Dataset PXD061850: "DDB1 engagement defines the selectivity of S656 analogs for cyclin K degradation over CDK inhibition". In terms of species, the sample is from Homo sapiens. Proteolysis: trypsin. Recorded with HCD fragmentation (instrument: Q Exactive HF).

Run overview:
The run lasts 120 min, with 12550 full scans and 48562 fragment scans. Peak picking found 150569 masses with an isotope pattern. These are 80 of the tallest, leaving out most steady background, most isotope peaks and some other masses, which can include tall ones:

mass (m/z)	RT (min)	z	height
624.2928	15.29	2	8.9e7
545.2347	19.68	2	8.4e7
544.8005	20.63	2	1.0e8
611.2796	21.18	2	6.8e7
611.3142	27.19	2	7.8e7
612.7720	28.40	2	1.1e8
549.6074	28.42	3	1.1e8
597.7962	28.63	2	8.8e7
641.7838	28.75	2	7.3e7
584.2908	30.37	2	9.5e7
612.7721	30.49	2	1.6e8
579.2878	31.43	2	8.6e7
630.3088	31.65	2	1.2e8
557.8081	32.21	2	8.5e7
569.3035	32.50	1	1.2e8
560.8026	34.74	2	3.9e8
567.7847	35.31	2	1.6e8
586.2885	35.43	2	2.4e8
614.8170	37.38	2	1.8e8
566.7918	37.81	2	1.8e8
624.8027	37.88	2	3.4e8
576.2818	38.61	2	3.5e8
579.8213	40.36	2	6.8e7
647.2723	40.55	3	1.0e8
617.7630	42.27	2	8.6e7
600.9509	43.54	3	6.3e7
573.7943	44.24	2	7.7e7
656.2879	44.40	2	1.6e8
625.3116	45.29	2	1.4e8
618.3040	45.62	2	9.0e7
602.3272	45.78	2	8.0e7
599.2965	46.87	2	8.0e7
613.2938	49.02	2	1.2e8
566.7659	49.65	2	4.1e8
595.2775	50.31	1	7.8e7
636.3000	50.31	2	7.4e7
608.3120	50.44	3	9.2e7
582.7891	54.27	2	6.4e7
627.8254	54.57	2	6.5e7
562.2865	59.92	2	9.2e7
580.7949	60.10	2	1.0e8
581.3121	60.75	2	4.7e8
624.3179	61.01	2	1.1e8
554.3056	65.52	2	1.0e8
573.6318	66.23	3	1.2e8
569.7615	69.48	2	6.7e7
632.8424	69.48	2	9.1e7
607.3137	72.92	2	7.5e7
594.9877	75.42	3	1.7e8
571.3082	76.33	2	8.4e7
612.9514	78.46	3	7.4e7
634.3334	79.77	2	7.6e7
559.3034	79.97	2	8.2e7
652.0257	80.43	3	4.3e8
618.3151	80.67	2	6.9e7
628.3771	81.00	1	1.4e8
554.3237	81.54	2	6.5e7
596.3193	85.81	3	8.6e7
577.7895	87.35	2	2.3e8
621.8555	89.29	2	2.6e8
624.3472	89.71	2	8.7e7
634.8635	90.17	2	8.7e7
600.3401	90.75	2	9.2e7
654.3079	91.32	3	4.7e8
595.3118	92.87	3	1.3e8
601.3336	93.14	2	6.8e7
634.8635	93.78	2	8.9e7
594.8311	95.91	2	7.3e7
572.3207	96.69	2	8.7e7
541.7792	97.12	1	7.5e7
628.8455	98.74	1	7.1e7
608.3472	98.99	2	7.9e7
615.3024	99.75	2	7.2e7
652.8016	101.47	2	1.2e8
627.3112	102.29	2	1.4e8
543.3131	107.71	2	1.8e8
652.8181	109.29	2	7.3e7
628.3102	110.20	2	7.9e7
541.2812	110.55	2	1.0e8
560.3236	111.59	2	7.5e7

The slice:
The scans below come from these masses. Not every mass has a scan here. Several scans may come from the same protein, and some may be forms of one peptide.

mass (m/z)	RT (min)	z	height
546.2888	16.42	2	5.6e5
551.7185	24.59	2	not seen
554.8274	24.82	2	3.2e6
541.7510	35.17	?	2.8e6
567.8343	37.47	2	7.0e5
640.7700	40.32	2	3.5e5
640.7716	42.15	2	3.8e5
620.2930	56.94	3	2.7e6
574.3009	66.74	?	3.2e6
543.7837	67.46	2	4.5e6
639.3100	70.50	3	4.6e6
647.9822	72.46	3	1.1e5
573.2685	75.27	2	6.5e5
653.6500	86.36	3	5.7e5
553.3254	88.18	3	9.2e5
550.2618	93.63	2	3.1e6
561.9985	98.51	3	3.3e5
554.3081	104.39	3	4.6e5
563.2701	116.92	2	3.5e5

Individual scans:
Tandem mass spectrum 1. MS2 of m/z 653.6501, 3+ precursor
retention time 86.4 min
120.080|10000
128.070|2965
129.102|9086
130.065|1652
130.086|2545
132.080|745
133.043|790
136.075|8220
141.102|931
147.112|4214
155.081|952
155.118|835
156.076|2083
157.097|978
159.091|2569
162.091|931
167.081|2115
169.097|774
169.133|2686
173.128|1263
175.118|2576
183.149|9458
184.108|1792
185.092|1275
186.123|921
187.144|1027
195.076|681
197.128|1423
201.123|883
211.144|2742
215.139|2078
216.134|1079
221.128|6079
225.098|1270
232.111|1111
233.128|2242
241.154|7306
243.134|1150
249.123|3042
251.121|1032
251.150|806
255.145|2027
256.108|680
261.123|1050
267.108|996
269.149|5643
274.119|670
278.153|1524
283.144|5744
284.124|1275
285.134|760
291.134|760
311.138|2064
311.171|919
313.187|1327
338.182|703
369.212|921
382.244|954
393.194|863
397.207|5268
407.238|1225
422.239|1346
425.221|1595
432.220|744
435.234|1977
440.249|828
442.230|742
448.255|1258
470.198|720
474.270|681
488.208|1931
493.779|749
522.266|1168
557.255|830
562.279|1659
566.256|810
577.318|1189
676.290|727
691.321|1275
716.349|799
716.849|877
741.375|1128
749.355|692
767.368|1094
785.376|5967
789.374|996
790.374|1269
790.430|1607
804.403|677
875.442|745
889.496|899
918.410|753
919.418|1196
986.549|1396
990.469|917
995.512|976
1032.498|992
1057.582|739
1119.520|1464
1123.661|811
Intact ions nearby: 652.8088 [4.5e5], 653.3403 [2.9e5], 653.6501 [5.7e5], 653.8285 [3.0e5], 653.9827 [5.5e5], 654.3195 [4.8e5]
Fragment annotation: y1 = 147.112 | y2 = 278.153 | y3 = 425.221 | y4 = 562.279 | y5 = 691.321 | y6 = 804.403 | y7 = 875.442 | y8 = 990.469 | y9 = 1119.520 | y12(2+) = 716.349 | b2 = 269.149 | b3 = 397.207 | y1-H2O = 129.102 | y1-NH3 = 130.086 | y2-NH3 = 261.123 | a2 = 241.154 | a3 = 369.212 | int. PSK = 313.187 | int. PSKE = 442.230 | int. PSKED = 557.255 | imm(F) = 120.080 | y12(2+)+i = 716.849
Peptide call: (+26)-LEQMPSKEDAIEHFMK [highly likely]

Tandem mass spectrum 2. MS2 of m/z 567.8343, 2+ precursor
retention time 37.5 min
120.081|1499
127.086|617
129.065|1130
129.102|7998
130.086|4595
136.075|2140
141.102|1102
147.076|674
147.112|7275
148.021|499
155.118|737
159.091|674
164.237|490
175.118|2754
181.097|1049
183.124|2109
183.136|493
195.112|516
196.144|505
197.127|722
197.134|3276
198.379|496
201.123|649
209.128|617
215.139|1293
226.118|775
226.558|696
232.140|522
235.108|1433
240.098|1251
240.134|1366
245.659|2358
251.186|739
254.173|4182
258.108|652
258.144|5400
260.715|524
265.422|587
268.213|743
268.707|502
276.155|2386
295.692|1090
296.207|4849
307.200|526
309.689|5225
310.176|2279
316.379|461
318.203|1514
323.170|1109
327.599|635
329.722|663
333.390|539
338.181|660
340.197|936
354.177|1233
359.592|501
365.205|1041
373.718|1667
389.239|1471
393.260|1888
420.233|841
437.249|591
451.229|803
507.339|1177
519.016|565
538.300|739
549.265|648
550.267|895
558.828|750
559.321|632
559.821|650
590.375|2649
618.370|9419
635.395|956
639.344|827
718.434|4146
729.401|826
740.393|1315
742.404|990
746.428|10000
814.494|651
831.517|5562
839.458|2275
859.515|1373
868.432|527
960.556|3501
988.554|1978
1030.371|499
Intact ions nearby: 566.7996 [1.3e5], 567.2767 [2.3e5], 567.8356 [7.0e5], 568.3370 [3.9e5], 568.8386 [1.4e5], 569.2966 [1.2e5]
Fragment annotation: y1 = 147.112 | y2 = 276.155 | y3 = 389.239 | y6 = 742.404 | y7 = 839.458 | y7(2+) = 420.233 | b1 = 183.124 | b2 = 296.207 | b3 = 393.260 | b4(2+) = 245.659 | b5 = 618.370 | b5(2+) = 309.689 | b6 = 746.428 | b6(2+) = 373.718 | b7 = 859.515 | b8 = 988.554 | y1-H2O = 129.102 | y1-NH3 = 130.086 | y2-H2O = 258.144 | b6-NH3 = 729.401 | b6-NH3(2+) = 365.205 | a2 = 268.213 | a5 = 590.375 | a6 = 718.434 | a7 = 831.517 | a8 = 960.556 | parent-H2O(2+) = 558.828 | parent-NH3(2+) = 559.321 | int. PP = 195.112 | int. PQ = 226.118 | int. PPQ = 323.170 | int. PQQ = 354.177 | int. PPQQ = 451.229 | parent-NH3(2+)+i = 559.821
Peptide call: (+26)-RLPPQQIEK [more likely than not]

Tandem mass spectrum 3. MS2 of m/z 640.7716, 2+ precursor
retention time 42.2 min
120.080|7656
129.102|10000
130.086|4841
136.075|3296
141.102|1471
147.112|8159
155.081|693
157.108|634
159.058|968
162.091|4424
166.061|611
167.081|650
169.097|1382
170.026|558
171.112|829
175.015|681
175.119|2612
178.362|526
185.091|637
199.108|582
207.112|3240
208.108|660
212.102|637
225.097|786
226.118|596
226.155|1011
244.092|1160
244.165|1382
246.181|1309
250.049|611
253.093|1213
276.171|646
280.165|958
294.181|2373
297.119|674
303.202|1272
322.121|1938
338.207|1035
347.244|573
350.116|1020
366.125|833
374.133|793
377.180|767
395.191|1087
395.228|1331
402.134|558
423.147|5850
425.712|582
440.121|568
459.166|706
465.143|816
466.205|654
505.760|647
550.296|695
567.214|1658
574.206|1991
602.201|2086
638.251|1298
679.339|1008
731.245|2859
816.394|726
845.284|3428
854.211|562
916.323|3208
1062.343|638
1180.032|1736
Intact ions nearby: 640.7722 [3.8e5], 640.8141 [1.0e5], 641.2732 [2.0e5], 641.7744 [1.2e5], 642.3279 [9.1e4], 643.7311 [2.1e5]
Fragment annotation: y1 = 147.112 | y2 = 294.181 | y5 = 550.296 | y6 = 679.339 | y7 = 816.394 | b2 = 350.116 | b3 = 465.143 | b4 = 602.201 | b5 = 731.245 | b5(2+) = 366.125 | b6 = 845.284 | b6(2+) = 423.147 | b7 = 916.323 | y1-H2O = 129.102 | y1-NH3 = 130.086 | y2-H2O = 276.171 | a1 = 162.091 | a2 = 322.121 | a4 = 574.206 | int. DH-CO = 225.097 | int. EN = 244.092 | int. DH = 253.093 | imm(F) = 120.080 | imm(Y) = 136.075
Peptide call: (+26)-YC(cam)DHENAAFK [highly likely]

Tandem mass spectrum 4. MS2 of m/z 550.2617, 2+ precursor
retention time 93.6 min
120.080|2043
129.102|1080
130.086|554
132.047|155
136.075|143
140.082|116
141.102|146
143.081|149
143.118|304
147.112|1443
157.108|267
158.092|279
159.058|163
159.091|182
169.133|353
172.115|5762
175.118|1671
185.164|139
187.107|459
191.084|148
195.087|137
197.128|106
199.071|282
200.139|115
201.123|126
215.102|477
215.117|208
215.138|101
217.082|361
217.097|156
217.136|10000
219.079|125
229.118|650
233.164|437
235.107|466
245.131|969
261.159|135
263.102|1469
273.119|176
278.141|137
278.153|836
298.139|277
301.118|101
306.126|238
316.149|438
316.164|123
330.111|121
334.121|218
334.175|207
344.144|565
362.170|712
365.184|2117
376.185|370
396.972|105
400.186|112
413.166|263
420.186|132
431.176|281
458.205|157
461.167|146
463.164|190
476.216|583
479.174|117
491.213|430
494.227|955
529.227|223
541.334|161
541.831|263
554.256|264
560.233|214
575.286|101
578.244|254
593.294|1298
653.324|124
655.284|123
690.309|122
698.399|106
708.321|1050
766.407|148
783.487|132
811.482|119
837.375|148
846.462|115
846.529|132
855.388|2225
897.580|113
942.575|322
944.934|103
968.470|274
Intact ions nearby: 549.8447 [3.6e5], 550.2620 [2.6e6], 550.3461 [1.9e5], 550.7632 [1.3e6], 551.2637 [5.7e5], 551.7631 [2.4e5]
Fragment annotation: y1 = 147.112 | y2 = 278.153 | y3 = 365.184 | y4 = 494.227 | y5 = 593.294 | y6 = 708.321 | y7 = 855.388 | y8 = 968.470 | b2 = 245.131 | y1-H2O = 129.102 | y1-NH3 = 130.086 | y4-H2O = 476.216 | y5-H2O = 575.286 | y6-H2O = 690.309 | y7-H2O = 837.375 | a2 = 217.136 | int. DV-CO = 187.107 | int. SM-CO = 191.084 | int. ES-H2O = 199.071 | int. VE-CO = 201.123 | int. DV = 215.102 | int. ES = 217.082 | int. SM = 219.079 | int. VE = 229.118 | int. IF-CO = 233.164 | int. FD-CO = 235.107 | int. IF = 261.159 | int. FD = 263.102 | int. VES-H2O = 298.139 | int. VES = 316.149 | int. DVE = 344.144 | int. FDV = 362.170 | int. IFD = 376.185 | int. DVES = 431.176 | int. FDVE = 491.213 | imm(F) = 120.080
Peptide call: MIFDVESMK [almost certain]

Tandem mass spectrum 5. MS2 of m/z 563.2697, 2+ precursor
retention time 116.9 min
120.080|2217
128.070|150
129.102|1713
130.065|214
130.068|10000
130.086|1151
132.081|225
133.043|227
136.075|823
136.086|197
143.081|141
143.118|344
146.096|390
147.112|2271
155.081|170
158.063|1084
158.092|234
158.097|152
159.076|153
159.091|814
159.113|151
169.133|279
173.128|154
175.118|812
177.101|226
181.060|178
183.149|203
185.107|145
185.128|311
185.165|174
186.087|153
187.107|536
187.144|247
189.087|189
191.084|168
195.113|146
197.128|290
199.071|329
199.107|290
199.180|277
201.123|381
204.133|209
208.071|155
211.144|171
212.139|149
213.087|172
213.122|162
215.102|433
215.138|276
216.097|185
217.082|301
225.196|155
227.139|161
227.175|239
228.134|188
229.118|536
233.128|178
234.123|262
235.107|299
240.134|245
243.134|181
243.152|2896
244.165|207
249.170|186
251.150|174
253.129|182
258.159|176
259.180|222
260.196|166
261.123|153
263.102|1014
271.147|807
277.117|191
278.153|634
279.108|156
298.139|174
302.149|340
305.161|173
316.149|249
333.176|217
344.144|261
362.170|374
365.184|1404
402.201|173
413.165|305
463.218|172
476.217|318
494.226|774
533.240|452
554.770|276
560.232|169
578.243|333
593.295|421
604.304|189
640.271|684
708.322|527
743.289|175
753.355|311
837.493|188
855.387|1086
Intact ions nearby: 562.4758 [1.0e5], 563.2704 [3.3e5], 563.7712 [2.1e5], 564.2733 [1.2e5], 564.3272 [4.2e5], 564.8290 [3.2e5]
Relative to scan 4, the neutral mass is about 26.02 Da heavier. Shared peaks include scan 4's y1, y2, y3, y4, y5, y6 and y7. Shifted by that mass: that scan's b2 to 271.147.
Fragment annotation: y1 = 147.112 | y2 = 278.153 | y3 = 365.184 | y4 = 494.226 | y5 = 593.295 | y6 = 708.322 | y7 = 855.387 | b1 = 158.063 | b2 = 271.147 | b4 = 533.240 | y1-H2O = 129.102 | y1-NH3 = 130.086 | y2-NH3 = 261.123 | y4-H2O = 476.217 | a1 = 130.068 | a2 = 243.152 | int. DV-CO = 187.107 | int. ES-CO = 189.087 | int. ES-H2O = 199.071 | int. VE-CO = 201.123 | int. DV = 215.102 | int. ES = 217.082 | int. VE = 229.118 | int. FD-CO = 235.107 | int. FD = 263.102 | int. VES-H2O = 298.139 | int. VES = 316.149 | int. DVE = 344.144 | int. FDV = 362.170 | imm(F) = 120.080
Peptide call: (+26)-MIFDVESMK [highly likely]

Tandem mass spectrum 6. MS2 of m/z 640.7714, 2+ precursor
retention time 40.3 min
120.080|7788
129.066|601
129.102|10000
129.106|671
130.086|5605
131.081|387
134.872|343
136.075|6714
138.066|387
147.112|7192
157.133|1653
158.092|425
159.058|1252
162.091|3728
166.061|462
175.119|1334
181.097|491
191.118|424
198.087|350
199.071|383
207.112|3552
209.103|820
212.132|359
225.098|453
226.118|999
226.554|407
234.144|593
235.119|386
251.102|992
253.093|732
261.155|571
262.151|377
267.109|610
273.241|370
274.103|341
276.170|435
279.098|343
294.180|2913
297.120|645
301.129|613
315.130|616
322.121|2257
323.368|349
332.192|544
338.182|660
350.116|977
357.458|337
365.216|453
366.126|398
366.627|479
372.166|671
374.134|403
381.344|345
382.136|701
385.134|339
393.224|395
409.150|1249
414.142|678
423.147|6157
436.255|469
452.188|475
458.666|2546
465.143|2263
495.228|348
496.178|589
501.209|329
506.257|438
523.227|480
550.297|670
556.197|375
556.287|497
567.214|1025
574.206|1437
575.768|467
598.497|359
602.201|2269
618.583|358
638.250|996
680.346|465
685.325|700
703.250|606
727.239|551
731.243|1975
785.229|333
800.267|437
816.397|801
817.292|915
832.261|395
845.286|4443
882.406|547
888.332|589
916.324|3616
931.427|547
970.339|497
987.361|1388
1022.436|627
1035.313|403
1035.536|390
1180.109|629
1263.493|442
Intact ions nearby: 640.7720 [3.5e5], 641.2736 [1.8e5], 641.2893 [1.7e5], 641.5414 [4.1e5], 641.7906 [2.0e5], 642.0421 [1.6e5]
Same precursor as scan 3, but 2 min earlier. Recurring here: that scan's b5(2+), b6, b6(2+), b7, y1, y2, y5 and y7.
Fragment annotation: y1 = 147.112 | y2 = 294.180 | y3 = 365.216 | y4 = 436.255 | y5 = 550.297 | y7 = 816.397 | y8 = 931.427 | b2 = 350.116 | b3 = 465.143 | b4 = 602.201 | b5 = 731.243 | b5(2+) = 366.126 | b6 = 845.286 | b6(2+) = 423.147 | b7 = 916.324 | b7(2+) = 458.666 | b8 = 987.361 | y1-H2O = 129.102 | y1-NH3 = 130.086 | y2-H2O = 276.170 | b6-H2O(2+) = 414.142 | b8-NH3 = 970.339 | a1 = 162.091 | a2 = 322.121 | a4 = 574.206 | a5 = 703.250 | a6 = 817.292 | a7 = 888.332 | int. DH-CO = 225.098 | int. DH = 253.093 | int. HE = 267.109 | int. ENA-H2O = 297.120 | int. ENA = 315.130 | int. DHE = 382.136 | int. HENA = 452.188 | int. DHEN = 496.178 | imm(F) = 120.080 | imm(Y) = 136.075
Peptide call: (+26)-YC(cam)DHENAAFK [highly likely]

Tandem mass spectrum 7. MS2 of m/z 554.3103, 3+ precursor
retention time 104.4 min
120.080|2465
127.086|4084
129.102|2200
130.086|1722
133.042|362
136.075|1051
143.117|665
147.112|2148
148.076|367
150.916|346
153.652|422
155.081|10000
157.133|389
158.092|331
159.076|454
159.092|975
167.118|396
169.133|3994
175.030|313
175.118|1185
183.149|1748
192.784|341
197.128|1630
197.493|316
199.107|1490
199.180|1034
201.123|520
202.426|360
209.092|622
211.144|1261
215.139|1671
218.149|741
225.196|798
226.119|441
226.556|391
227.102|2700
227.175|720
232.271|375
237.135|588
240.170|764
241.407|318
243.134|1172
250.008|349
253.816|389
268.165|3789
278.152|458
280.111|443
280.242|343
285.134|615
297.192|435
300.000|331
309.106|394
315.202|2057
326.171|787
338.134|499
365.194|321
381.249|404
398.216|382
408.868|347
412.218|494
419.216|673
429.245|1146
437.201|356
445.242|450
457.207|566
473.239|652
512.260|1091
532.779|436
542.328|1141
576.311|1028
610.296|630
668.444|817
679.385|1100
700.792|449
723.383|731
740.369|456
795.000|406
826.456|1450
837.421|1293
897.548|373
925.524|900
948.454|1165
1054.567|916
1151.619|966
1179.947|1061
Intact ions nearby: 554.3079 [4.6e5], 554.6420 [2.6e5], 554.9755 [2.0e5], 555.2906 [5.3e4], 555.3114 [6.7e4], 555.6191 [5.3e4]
Fragment annotation: y1 = 147.112 | y2 = 218.149 | y3 = 315.202 | y4 = 429.245 | y5 = 542.328 | y6 = 679.385 | y7 = 826.456 | y8 = 925.524 | y9 = 1054.567 | y10 = 1151.619 | y10(2+) = 576.311 | b2 = 155.081 | b3 = 268.165 | b4 = 381.249 | y1-H2O = 129.102 | y1-NH3 = 130.086 | y2-NH3 = 201.123 | y3-H2O = 297.192 | y4-NH3 = 412.218 | a2 = 127.086 | a3 = 240.170 | int. EP-CO = 199.107 | int. LL-CO = 199.180 | int. EP-H2O = 209.092 | int. LE-CO = 215.139 | int. EP = 227.102 | int. LL = 227.175 | int. LE = 243.134 | int. FH = 285.134 | int. PEV = 326.171 | int. HLN = 365.194 | int. FHL = 398.216 | int. PEVF = 473.239 | int. FHLN = 512.260 | int. PEVFH = 610.296 | int. PEVFHL = 723.383 | imm(F) = 120.080
Peptide call: (+26)-AGLLEPEVFHLNPAK [highly likely]

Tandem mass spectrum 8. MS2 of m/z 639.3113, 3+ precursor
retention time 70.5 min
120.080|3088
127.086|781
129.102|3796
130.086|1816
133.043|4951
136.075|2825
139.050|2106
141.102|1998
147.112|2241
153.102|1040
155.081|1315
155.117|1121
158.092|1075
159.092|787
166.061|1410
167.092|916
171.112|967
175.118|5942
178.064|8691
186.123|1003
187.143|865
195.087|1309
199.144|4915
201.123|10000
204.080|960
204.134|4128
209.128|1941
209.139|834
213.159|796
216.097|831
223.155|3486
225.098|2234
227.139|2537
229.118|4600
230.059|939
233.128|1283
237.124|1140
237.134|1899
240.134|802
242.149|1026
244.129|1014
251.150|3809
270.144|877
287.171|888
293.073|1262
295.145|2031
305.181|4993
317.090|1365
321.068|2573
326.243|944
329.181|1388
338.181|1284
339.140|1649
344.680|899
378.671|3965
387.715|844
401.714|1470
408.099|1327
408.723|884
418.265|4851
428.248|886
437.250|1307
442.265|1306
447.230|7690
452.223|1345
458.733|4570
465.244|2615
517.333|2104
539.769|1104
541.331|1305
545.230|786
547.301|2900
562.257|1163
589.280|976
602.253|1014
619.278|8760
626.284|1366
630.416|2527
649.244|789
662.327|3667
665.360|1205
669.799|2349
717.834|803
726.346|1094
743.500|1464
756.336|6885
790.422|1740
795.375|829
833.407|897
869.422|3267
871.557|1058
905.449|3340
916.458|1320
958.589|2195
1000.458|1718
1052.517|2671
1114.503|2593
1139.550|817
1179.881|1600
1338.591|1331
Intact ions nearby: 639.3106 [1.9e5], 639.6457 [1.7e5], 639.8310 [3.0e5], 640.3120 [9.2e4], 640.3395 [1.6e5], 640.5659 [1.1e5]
Fragment annotation: y1 = 175.118 | y4 = 447.230 | y5 = 562.257 | y6 = 619.278 | y7 = 756.336 | y7(2+) = 378.671 | y8 = 869.422 | y9 = 1000.458 | y10 = 1114.503 | y11(2+) = 626.284 | y12 = 1338.591 | y12(2+) = 669.799 | y13(2+) = 726.346 | b2 = 229.118 | b4 = 465.244 | b4(2+) = 233.128 | b6 = 665.360 | b7(2+) = 401.714 | b8 = 916.458 | b8(2+) = 458.733 | y1-NH3 = 158.092 | y5-NH3 = 545.230 | y6-NH3 = 602.253 | y13-NH3(2+) = 717.834 | a2 = 201.123 | a4 = 437.250 | int. HLS = 338.181 | int. SHN = 339.140 | int. LSHN = 452.223
Peptide call: DLVHLSHNMLHGDGTNR [almost certain]

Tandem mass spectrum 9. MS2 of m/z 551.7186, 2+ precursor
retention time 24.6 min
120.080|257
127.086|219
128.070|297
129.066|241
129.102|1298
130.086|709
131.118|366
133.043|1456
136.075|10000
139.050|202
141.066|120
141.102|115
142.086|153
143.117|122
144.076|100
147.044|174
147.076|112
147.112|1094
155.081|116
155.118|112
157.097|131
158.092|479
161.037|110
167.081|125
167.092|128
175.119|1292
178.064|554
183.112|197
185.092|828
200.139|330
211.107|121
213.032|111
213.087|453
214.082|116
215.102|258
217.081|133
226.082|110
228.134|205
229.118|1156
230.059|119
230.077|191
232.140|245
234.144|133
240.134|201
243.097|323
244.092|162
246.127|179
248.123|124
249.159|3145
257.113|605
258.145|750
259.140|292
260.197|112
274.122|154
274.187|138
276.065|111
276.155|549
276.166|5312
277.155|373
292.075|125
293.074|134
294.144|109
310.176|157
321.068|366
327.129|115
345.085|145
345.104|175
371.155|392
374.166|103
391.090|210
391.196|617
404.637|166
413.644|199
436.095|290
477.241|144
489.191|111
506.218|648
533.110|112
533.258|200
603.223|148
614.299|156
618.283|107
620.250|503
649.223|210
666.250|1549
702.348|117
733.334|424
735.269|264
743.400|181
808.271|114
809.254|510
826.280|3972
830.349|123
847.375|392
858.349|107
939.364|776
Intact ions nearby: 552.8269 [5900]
Fragment annotation: y1 = 175.119 | y2 = 276.166 | y3 = 391.196 | y4 = 506.218 | y5 = 666.250 | y6 = 826.280 | y6(2+) = 413.644 | y7 = 939.364 | b2 = 277.155 | y1-NH3 = 158.092 | y3-NH3 = 374.166 | y4-NH3 = 489.191 | y5-NH3 = 649.223 | y6-H2O = 808.271 | y6-H2O(2+) = 404.637 | b6-H2O = 809.254 | a2 = 249.159 | int. DT = 217.081 | int. LC(cam)-CO = 246.127 | int. LC(cam) = 274.122 | int. C(cam)D = 276.065 | int. C(cam)C(cam)-CO = 293.074 | int. C(cam)C(cam) = 321.068 | int. C(cam)DD = 391.090 | int. C(cam)C(cam)D = 436.095 | imm(C(cam)) = 133.043 | imm(Y) = 136.075
Peptide call: YLC(cam)C(cam)DDTR [almost certain]

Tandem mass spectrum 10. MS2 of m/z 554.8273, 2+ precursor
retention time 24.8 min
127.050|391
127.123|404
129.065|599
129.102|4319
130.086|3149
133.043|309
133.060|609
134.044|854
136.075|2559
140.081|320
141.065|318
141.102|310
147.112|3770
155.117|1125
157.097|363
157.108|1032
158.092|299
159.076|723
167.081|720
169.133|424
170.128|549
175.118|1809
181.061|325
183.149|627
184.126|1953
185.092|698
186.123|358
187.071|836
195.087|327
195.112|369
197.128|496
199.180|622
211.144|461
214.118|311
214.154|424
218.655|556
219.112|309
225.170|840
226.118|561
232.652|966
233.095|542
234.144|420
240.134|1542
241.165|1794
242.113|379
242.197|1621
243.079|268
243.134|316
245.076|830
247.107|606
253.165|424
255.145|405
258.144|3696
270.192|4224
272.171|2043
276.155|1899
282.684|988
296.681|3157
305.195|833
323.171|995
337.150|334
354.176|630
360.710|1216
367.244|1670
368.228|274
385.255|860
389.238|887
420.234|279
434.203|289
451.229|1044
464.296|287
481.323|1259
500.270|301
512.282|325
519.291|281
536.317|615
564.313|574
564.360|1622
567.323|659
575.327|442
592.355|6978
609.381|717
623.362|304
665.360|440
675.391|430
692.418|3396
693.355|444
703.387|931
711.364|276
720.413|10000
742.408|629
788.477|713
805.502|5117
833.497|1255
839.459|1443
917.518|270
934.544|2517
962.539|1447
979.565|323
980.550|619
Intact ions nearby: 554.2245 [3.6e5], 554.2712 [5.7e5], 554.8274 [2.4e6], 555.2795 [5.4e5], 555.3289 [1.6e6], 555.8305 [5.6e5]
Fragment annotation: y1 = 147.112 | y2 = 276.155 | y3 = 389.238 | y6 = 742.408 | y7 = 839.459 | y7(2+) = 420.234 | b2 = 270.192 | b3 = 367.244 | b4 = 464.296 | b4(2+) = 232.652 | b5 = 592.355 | b5(2+) = 296.681 | b6 = 720.413 | b6(2+) = 360.710 | b7 = 833.497 | b8 = 962.539 | y1-H2O = 129.102 | y1-NH3 = 130.086 | y2-H2O = 258.144 | y4-NH3 = 500.270 | b2-NH3 = 253.165 | b5-NH3 = 575.327 | b6-NH3 = 703.387 | a2 = 242.197 | a5 = 564.360 | a6 = 692.418 | a7 = 805.502 | a8 = 934.544 | int. LP-CO = 183.149 | int. PP = 195.112 | int. LP = 211.144 | int. PQ = 226.118 | int. IE = 243.134 | int. PPQ = 323.171 | int. PQQ = 354.176 | int. PPQQ = 451.229 | int. PPQQI = 564.313 | int. PPQQIE = 693.355
Peptide call: RLPPQQIEK [almost certain]

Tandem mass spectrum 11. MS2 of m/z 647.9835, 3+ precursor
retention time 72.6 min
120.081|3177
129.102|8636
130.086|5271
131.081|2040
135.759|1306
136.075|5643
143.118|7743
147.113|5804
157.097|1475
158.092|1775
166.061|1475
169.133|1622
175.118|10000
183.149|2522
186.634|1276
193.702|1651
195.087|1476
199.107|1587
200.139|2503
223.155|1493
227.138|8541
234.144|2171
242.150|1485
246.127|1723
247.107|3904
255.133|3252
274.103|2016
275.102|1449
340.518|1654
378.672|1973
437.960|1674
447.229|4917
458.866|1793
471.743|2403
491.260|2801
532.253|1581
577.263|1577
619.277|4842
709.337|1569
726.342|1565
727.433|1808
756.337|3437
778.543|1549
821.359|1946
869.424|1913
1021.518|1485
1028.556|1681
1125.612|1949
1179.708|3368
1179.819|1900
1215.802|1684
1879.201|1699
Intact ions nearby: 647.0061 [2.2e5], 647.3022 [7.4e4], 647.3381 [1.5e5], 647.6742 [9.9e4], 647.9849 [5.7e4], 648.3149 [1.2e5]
Relative to scan 8, the neutral mass is about 26.02 Da heavier. Recurring here: scan 8's y1, y4, y6, y7, y7(2+), y8 and y13(2+). Moved by the same mass, divided by the ion's charge: scan 8's b2 to 255.133, b4 to 491.260, b8(2+) to 471.743.
Fragment annotation: y1 = 175.118 | y4 = 447.229 | y6 = 619.277 | y7 = 756.337 | y7(2+) = 378.672 | y8 = 869.424 | y13(2+) = 726.342 | b2 = 255.133 | b4 = 491.260 | b8(2+) = 471.743 | y1-NH3 = 158.092 | a2 = 227.138 | int. DGT = 274.103
Peptide call: (+26)-DLVHLSHNMLHGDGTNR [highly likely]

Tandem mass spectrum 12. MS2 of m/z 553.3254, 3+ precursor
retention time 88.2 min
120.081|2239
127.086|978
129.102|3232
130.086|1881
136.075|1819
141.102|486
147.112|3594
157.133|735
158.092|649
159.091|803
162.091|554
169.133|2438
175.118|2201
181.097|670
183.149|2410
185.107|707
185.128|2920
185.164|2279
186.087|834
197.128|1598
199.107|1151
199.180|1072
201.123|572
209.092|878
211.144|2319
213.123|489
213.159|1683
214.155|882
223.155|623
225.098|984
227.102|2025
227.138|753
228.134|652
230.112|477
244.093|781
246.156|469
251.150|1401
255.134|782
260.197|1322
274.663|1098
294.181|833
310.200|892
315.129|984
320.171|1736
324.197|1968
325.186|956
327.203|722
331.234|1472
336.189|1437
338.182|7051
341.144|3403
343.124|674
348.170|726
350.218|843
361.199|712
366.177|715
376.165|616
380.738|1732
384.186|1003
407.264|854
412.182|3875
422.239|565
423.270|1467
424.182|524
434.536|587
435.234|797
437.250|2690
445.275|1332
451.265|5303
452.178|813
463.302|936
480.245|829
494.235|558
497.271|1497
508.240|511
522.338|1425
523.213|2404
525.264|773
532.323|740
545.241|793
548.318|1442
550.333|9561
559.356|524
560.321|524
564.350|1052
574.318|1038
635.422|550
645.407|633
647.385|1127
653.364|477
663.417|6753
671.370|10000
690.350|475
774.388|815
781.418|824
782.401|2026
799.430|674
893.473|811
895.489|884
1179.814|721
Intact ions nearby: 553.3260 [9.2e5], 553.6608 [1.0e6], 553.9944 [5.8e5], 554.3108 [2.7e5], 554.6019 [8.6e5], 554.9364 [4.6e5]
Fragment annotation: y1 = 147.112 | y2 = 260.197 | y3 = 331.234 | y4 = 445.275 | y5 = 574.318 | y6 = 671.370 | y6(2+) = 336.189 | y7 = 799.430 | b2 = 201.123 | b3 = 338.182 | b4 = 451.265 | b5 = 550.333 | b6 = 663.417 | b7(2+) = 380.738 | y1-H2O = 129.102 | y1-NH3 = 130.086 | y6-H2O = 653.364 | y7-H2O = 781.418 | y7-NH3 = 782.401 | b3-H2O = 320.171 | b5-H2O = 532.323 | b6-H2O = 645.407 | a4 = 423.270 | a5 = 522.338 | a6 = 635.422 | int. ENA = 315.129 | int. PVQ = 325.186 | int. PEN = 341.144 | int. HLV = 350.218 | int. PENA = 412.182 | int. PVQP = 422.239 | int. SHLV = 437.250 | int. HLVL = 463.302 | int. PENAL = 525.264
Peptide call: ISHLVLPVQPENALK [almost certain]

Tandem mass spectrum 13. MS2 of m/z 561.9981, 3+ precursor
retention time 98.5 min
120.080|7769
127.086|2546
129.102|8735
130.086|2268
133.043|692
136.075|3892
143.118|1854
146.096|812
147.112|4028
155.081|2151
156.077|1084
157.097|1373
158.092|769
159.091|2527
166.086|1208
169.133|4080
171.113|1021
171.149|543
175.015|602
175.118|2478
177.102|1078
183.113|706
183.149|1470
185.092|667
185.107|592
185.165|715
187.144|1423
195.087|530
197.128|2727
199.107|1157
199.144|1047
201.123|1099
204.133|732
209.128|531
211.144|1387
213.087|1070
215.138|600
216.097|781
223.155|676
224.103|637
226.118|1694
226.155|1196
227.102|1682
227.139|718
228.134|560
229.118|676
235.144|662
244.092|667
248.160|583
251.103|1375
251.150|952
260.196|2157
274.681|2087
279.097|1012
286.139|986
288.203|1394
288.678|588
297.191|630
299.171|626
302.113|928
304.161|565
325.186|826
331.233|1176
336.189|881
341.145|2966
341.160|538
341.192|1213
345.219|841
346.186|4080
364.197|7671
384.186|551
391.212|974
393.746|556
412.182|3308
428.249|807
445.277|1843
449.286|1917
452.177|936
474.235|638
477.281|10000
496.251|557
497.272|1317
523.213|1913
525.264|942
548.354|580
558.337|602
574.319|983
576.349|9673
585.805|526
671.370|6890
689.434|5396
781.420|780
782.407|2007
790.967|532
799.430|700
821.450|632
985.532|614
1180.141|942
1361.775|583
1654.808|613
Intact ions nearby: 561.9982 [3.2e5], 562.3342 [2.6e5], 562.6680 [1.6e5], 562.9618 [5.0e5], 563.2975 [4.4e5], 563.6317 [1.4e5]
Against scan 12, the neutral mass is about 26.02 Da heavier. The peaks in common include scan 12's y1, y2, y3, y4, y5, y6, y6(2+) and y7. Moved by the same mass: scan 12's b2 to 227.139, b3 to 364.197, b4 to 477.281, b5 to 576.349, b6 to 689.434.
Fragment annotation: y1 = 147.112 | y2 = 260.196 | y3 = 331.233 | y4 = 445.277 | y5 = 574.319 | y6 = 671.370 | y6(2+) = 336.189 | y7 = 799.430 | b2 = 227.139 | b3 = 364.197 | b4 = 477.281 | b5 = 576.349 | b5(2+) = 288.678 | b6 = 689.434 | b6(2+) = 345.219 | b7(2+) = 393.746 | y1-H2O = 129.102 | y1-NH3 = 130.086 | y4-NH3 = 428.249 | y7-H2O = 781.420 | y7-NH3 = 782.407 | y7-H2O(2+) = 391.212 | b2-H2O = 209.128 | b3-H2O = 346.186 | b5-H2O = 558.337 | a2 = 199.144 | a4 = 449.286 | a5 = 548.354 | int. NAL = 299.171 | int. PVQ = 325.186 | int. PEN = 341.145 | int. PENA = 412.182 | int. PENAL = 525.264
Peptide call: (+26)-ISHLVLPVQPENALK [highly likely]

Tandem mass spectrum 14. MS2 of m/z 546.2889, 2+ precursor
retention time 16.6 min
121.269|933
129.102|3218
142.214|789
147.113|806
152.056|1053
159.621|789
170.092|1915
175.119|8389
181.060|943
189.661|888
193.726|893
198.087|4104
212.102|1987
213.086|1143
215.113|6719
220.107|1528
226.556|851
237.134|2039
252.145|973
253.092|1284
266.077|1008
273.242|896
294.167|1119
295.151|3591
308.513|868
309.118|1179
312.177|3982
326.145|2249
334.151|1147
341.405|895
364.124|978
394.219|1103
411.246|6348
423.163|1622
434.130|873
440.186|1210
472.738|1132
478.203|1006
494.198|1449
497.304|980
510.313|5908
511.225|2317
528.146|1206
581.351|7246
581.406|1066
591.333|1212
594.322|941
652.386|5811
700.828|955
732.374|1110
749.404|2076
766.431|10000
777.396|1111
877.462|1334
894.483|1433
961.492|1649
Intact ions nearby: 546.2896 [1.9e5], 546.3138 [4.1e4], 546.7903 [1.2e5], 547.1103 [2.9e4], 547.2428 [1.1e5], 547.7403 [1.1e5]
Fragment annotation: y1 = 175.119 | y2 = 312.177 | y3 = 411.246 | y4 = 510.313 | y5 = 581.351 | y6 = 652.386 | y7 = 766.431 | y8 = 894.483 | b2 = 198.087 | b3 = 326.145 | b4 = 440.186 | b5 = 511.225 | y2-H2O = 294.167 | y2-NH3 = 295.151 | y3-NH3 = 394.219 | y7-NH3 = 749.404 | y8-NH3 = 877.462 | b2-NH3 = 181.060 | b3-NH3 = 309.118 | b4-NH3 = 423.163 | b5-NH3 = 494.198 | a2 = 170.092 | int. VH = 237.134
Peptide call: (+26)-NGQNAAVVHR [highly likely]

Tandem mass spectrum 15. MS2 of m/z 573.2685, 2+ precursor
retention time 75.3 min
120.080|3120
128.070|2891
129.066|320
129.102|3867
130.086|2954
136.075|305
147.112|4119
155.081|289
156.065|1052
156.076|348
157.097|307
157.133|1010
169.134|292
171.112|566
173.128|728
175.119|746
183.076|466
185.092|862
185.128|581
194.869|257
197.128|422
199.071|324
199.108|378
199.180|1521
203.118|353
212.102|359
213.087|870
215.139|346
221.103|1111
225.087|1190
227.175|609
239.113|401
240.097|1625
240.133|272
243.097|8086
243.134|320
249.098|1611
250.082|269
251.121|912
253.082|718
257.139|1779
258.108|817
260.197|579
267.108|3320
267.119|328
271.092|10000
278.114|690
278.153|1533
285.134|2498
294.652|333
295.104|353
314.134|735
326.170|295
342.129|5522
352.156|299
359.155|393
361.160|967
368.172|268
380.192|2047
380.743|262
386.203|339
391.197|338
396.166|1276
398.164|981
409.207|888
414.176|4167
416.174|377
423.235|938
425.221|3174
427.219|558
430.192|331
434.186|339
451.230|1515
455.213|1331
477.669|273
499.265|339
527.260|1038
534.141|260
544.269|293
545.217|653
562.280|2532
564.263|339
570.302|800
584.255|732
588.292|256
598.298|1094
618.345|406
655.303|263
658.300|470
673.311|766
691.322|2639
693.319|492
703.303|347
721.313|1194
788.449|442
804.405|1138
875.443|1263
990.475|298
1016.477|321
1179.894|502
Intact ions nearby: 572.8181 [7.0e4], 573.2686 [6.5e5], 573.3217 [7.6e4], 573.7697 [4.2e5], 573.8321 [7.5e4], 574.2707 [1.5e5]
Relative to scan 1, this peptide measures about 813.41 Da lighter. The peaks in common include that scan's y1, y2, y3, y4, y5, y6, y7 and y8.
Fragment annotation: y1 = 147.112 | y2 = 278.153 | y3 = 425.221 | y4 = 562.280 | y5 = 691.322 | y6 = 804.405 | y7 = 875.443 | y8 = 990.475 | b1 = 156.065 | b2 = 271.092 | b3 = 342.129 | b4 = 455.213 | b5 = 584.255 | b6 = 721.313 | b6(2+) = 361.160 | y1-H2O = 129.102 | y1-NH3 = 130.086 | y4-H2O = 544.269 | y5-H2O = 673.311 | b2-H2O = 253.082 | b6-H2O = 703.303 | b6-H2O(2+) = 352.156 | a1 = 128.070 | a2 = 243.097 | a3 = 314.134 | a4 = 427.219 | a6 = 693.319 | parent-H2O(2+) = 564.263 | int. AI-CO = 157.133 | int. AI = 185.128 | int. IE-CO = 215.139 | int. EH-CO = 239.113 | int. IE = 243.134 | int. EH-H2O = 249.098 | int. HF-CO = 257.139 | int. EH = 267.108 | int. HF = 285.134 | int. IEH = 380.192 | int. EHF-H2O = 396.166 | int. EHF = 414.176 | int. HFM = 416.174 | int. AIEH = 451.230 | int. IEHF = 527.260 | int. EHFM = 545.217 | imm(F) = 120.080
Peptide call: (+26)-EDAIEHFMK [highly likely]

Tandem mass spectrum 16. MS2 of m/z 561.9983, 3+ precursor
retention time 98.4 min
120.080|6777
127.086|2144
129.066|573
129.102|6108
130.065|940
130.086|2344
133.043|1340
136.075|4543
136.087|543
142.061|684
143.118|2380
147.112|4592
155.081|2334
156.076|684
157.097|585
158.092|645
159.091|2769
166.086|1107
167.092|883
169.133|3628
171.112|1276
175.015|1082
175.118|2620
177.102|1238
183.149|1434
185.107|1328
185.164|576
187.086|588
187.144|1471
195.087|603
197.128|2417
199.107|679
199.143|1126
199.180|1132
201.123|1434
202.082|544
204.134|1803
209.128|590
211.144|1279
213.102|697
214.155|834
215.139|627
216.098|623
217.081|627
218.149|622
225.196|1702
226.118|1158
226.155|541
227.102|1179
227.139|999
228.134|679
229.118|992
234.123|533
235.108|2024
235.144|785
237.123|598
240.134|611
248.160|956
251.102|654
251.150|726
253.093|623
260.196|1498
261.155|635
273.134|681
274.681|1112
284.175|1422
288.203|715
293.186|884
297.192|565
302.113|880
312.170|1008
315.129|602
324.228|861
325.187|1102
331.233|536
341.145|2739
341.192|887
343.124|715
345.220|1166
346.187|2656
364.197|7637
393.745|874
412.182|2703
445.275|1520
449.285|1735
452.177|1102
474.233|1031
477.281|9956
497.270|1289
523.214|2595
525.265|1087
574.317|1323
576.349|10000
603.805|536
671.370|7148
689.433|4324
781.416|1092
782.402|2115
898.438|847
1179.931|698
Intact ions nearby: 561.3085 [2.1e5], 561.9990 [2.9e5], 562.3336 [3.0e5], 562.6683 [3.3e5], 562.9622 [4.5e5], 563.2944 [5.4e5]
Same precursor as scan 13 and at about the same time. Recurring here: scan 13's b6(2+), b7(2+), y1, y2, y3, y4, y5 and y6.
Fragment annotation: y1 = 147.112 | y2 = 260.196 | y3 = 331.233 | y4 = 445.275 | y5 = 574.317 | y6 = 671.370 | b2 = 227.139 | b3 = 364.197 | b4 = 477.281 | b5 = 576.349 | b6 = 689.433 | b6(2+) = 345.220 | b7(2+) = 393.745 | y1-H2O = 129.102 | y1-NH3 = 130.086 | y7-H2O = 781.416 | y7-NH3 = 782.402 | b2-H2O = 209.128 | b3-H2O = 346.187 | a2 = 199.143 | a4 = 449.285 | int. ENA = 315.129 | int. PVQ = 325.187 | int. PEN = 341.145 | int. PENA = 412.182 | int. PENAL = 525.265
Peptide call: (+26)-ISHLVLPVQPENALK [highly likely]

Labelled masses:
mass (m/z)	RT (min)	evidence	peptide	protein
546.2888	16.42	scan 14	(+26)-NGQNAAVVHR	TOR1AIP1
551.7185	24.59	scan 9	YLC(cam)C(cam)DDTR	APBB1IP
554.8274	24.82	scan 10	RLPPQQIEK	CAPZB
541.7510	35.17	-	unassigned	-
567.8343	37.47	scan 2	(+26)-RLPPQQIEK (uncertain)	CAPZB, if the peptide is right
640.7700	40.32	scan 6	(+26)-YC(cam)DHENAAFK	TOR1AIP1 (or a close relative)
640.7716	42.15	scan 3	(+26)-YC(cam)DHENAAFK	TOR1AIP1 (or a close relative)
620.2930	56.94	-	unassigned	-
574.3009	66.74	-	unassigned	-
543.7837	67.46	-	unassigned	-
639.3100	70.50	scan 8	DLVHLSHNMLHGDGTNR	CPT2
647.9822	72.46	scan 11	(+26)-DLVHLSHNMLHGDGTNR	CPT2
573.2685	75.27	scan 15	(+26)-EDAIEHFMK	PARP1
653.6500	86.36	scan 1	(+26)-LEQMPSKEDAIEHFMK	PARP1
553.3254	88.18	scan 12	ISHLVLPVQPENALK	TOR1AIP1
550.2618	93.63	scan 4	MIFDVESMK	PARP1
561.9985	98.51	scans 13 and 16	(+26)-ISHLVLPVQPENALK	TOR1AIP1
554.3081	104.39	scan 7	(+26)-AGLLEPEVFHLNPAK	CPT2
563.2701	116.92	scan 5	(+26)-MIFDVESMK	PARP1

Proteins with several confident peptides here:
- Scans 1, 4, 5 and 15: 3 peptides of Poly [ADP-ribose] polymerase 1 (PARP1, P09874). These scans cover residues 601-616 and 675-683 of its 1014 residues.
- Scans 3, 6, 12, 13, 14 and 16: 3 peptides of Torsin-1A-interacting protein 1 (TOR1AIP1, Q5JTV8). These scans cover residues 471-480, 495-504 and 564-578 of its 583 residues. 1 of the peptides could also come from a close relative.
- Scans 7, 8 and 11: 2 peptides of Carnitine O-palmitoyltransferase 2, mitochondrial (CPT2, P23786). These scans cover residues 168-182 and 334-350 of its 658 residues.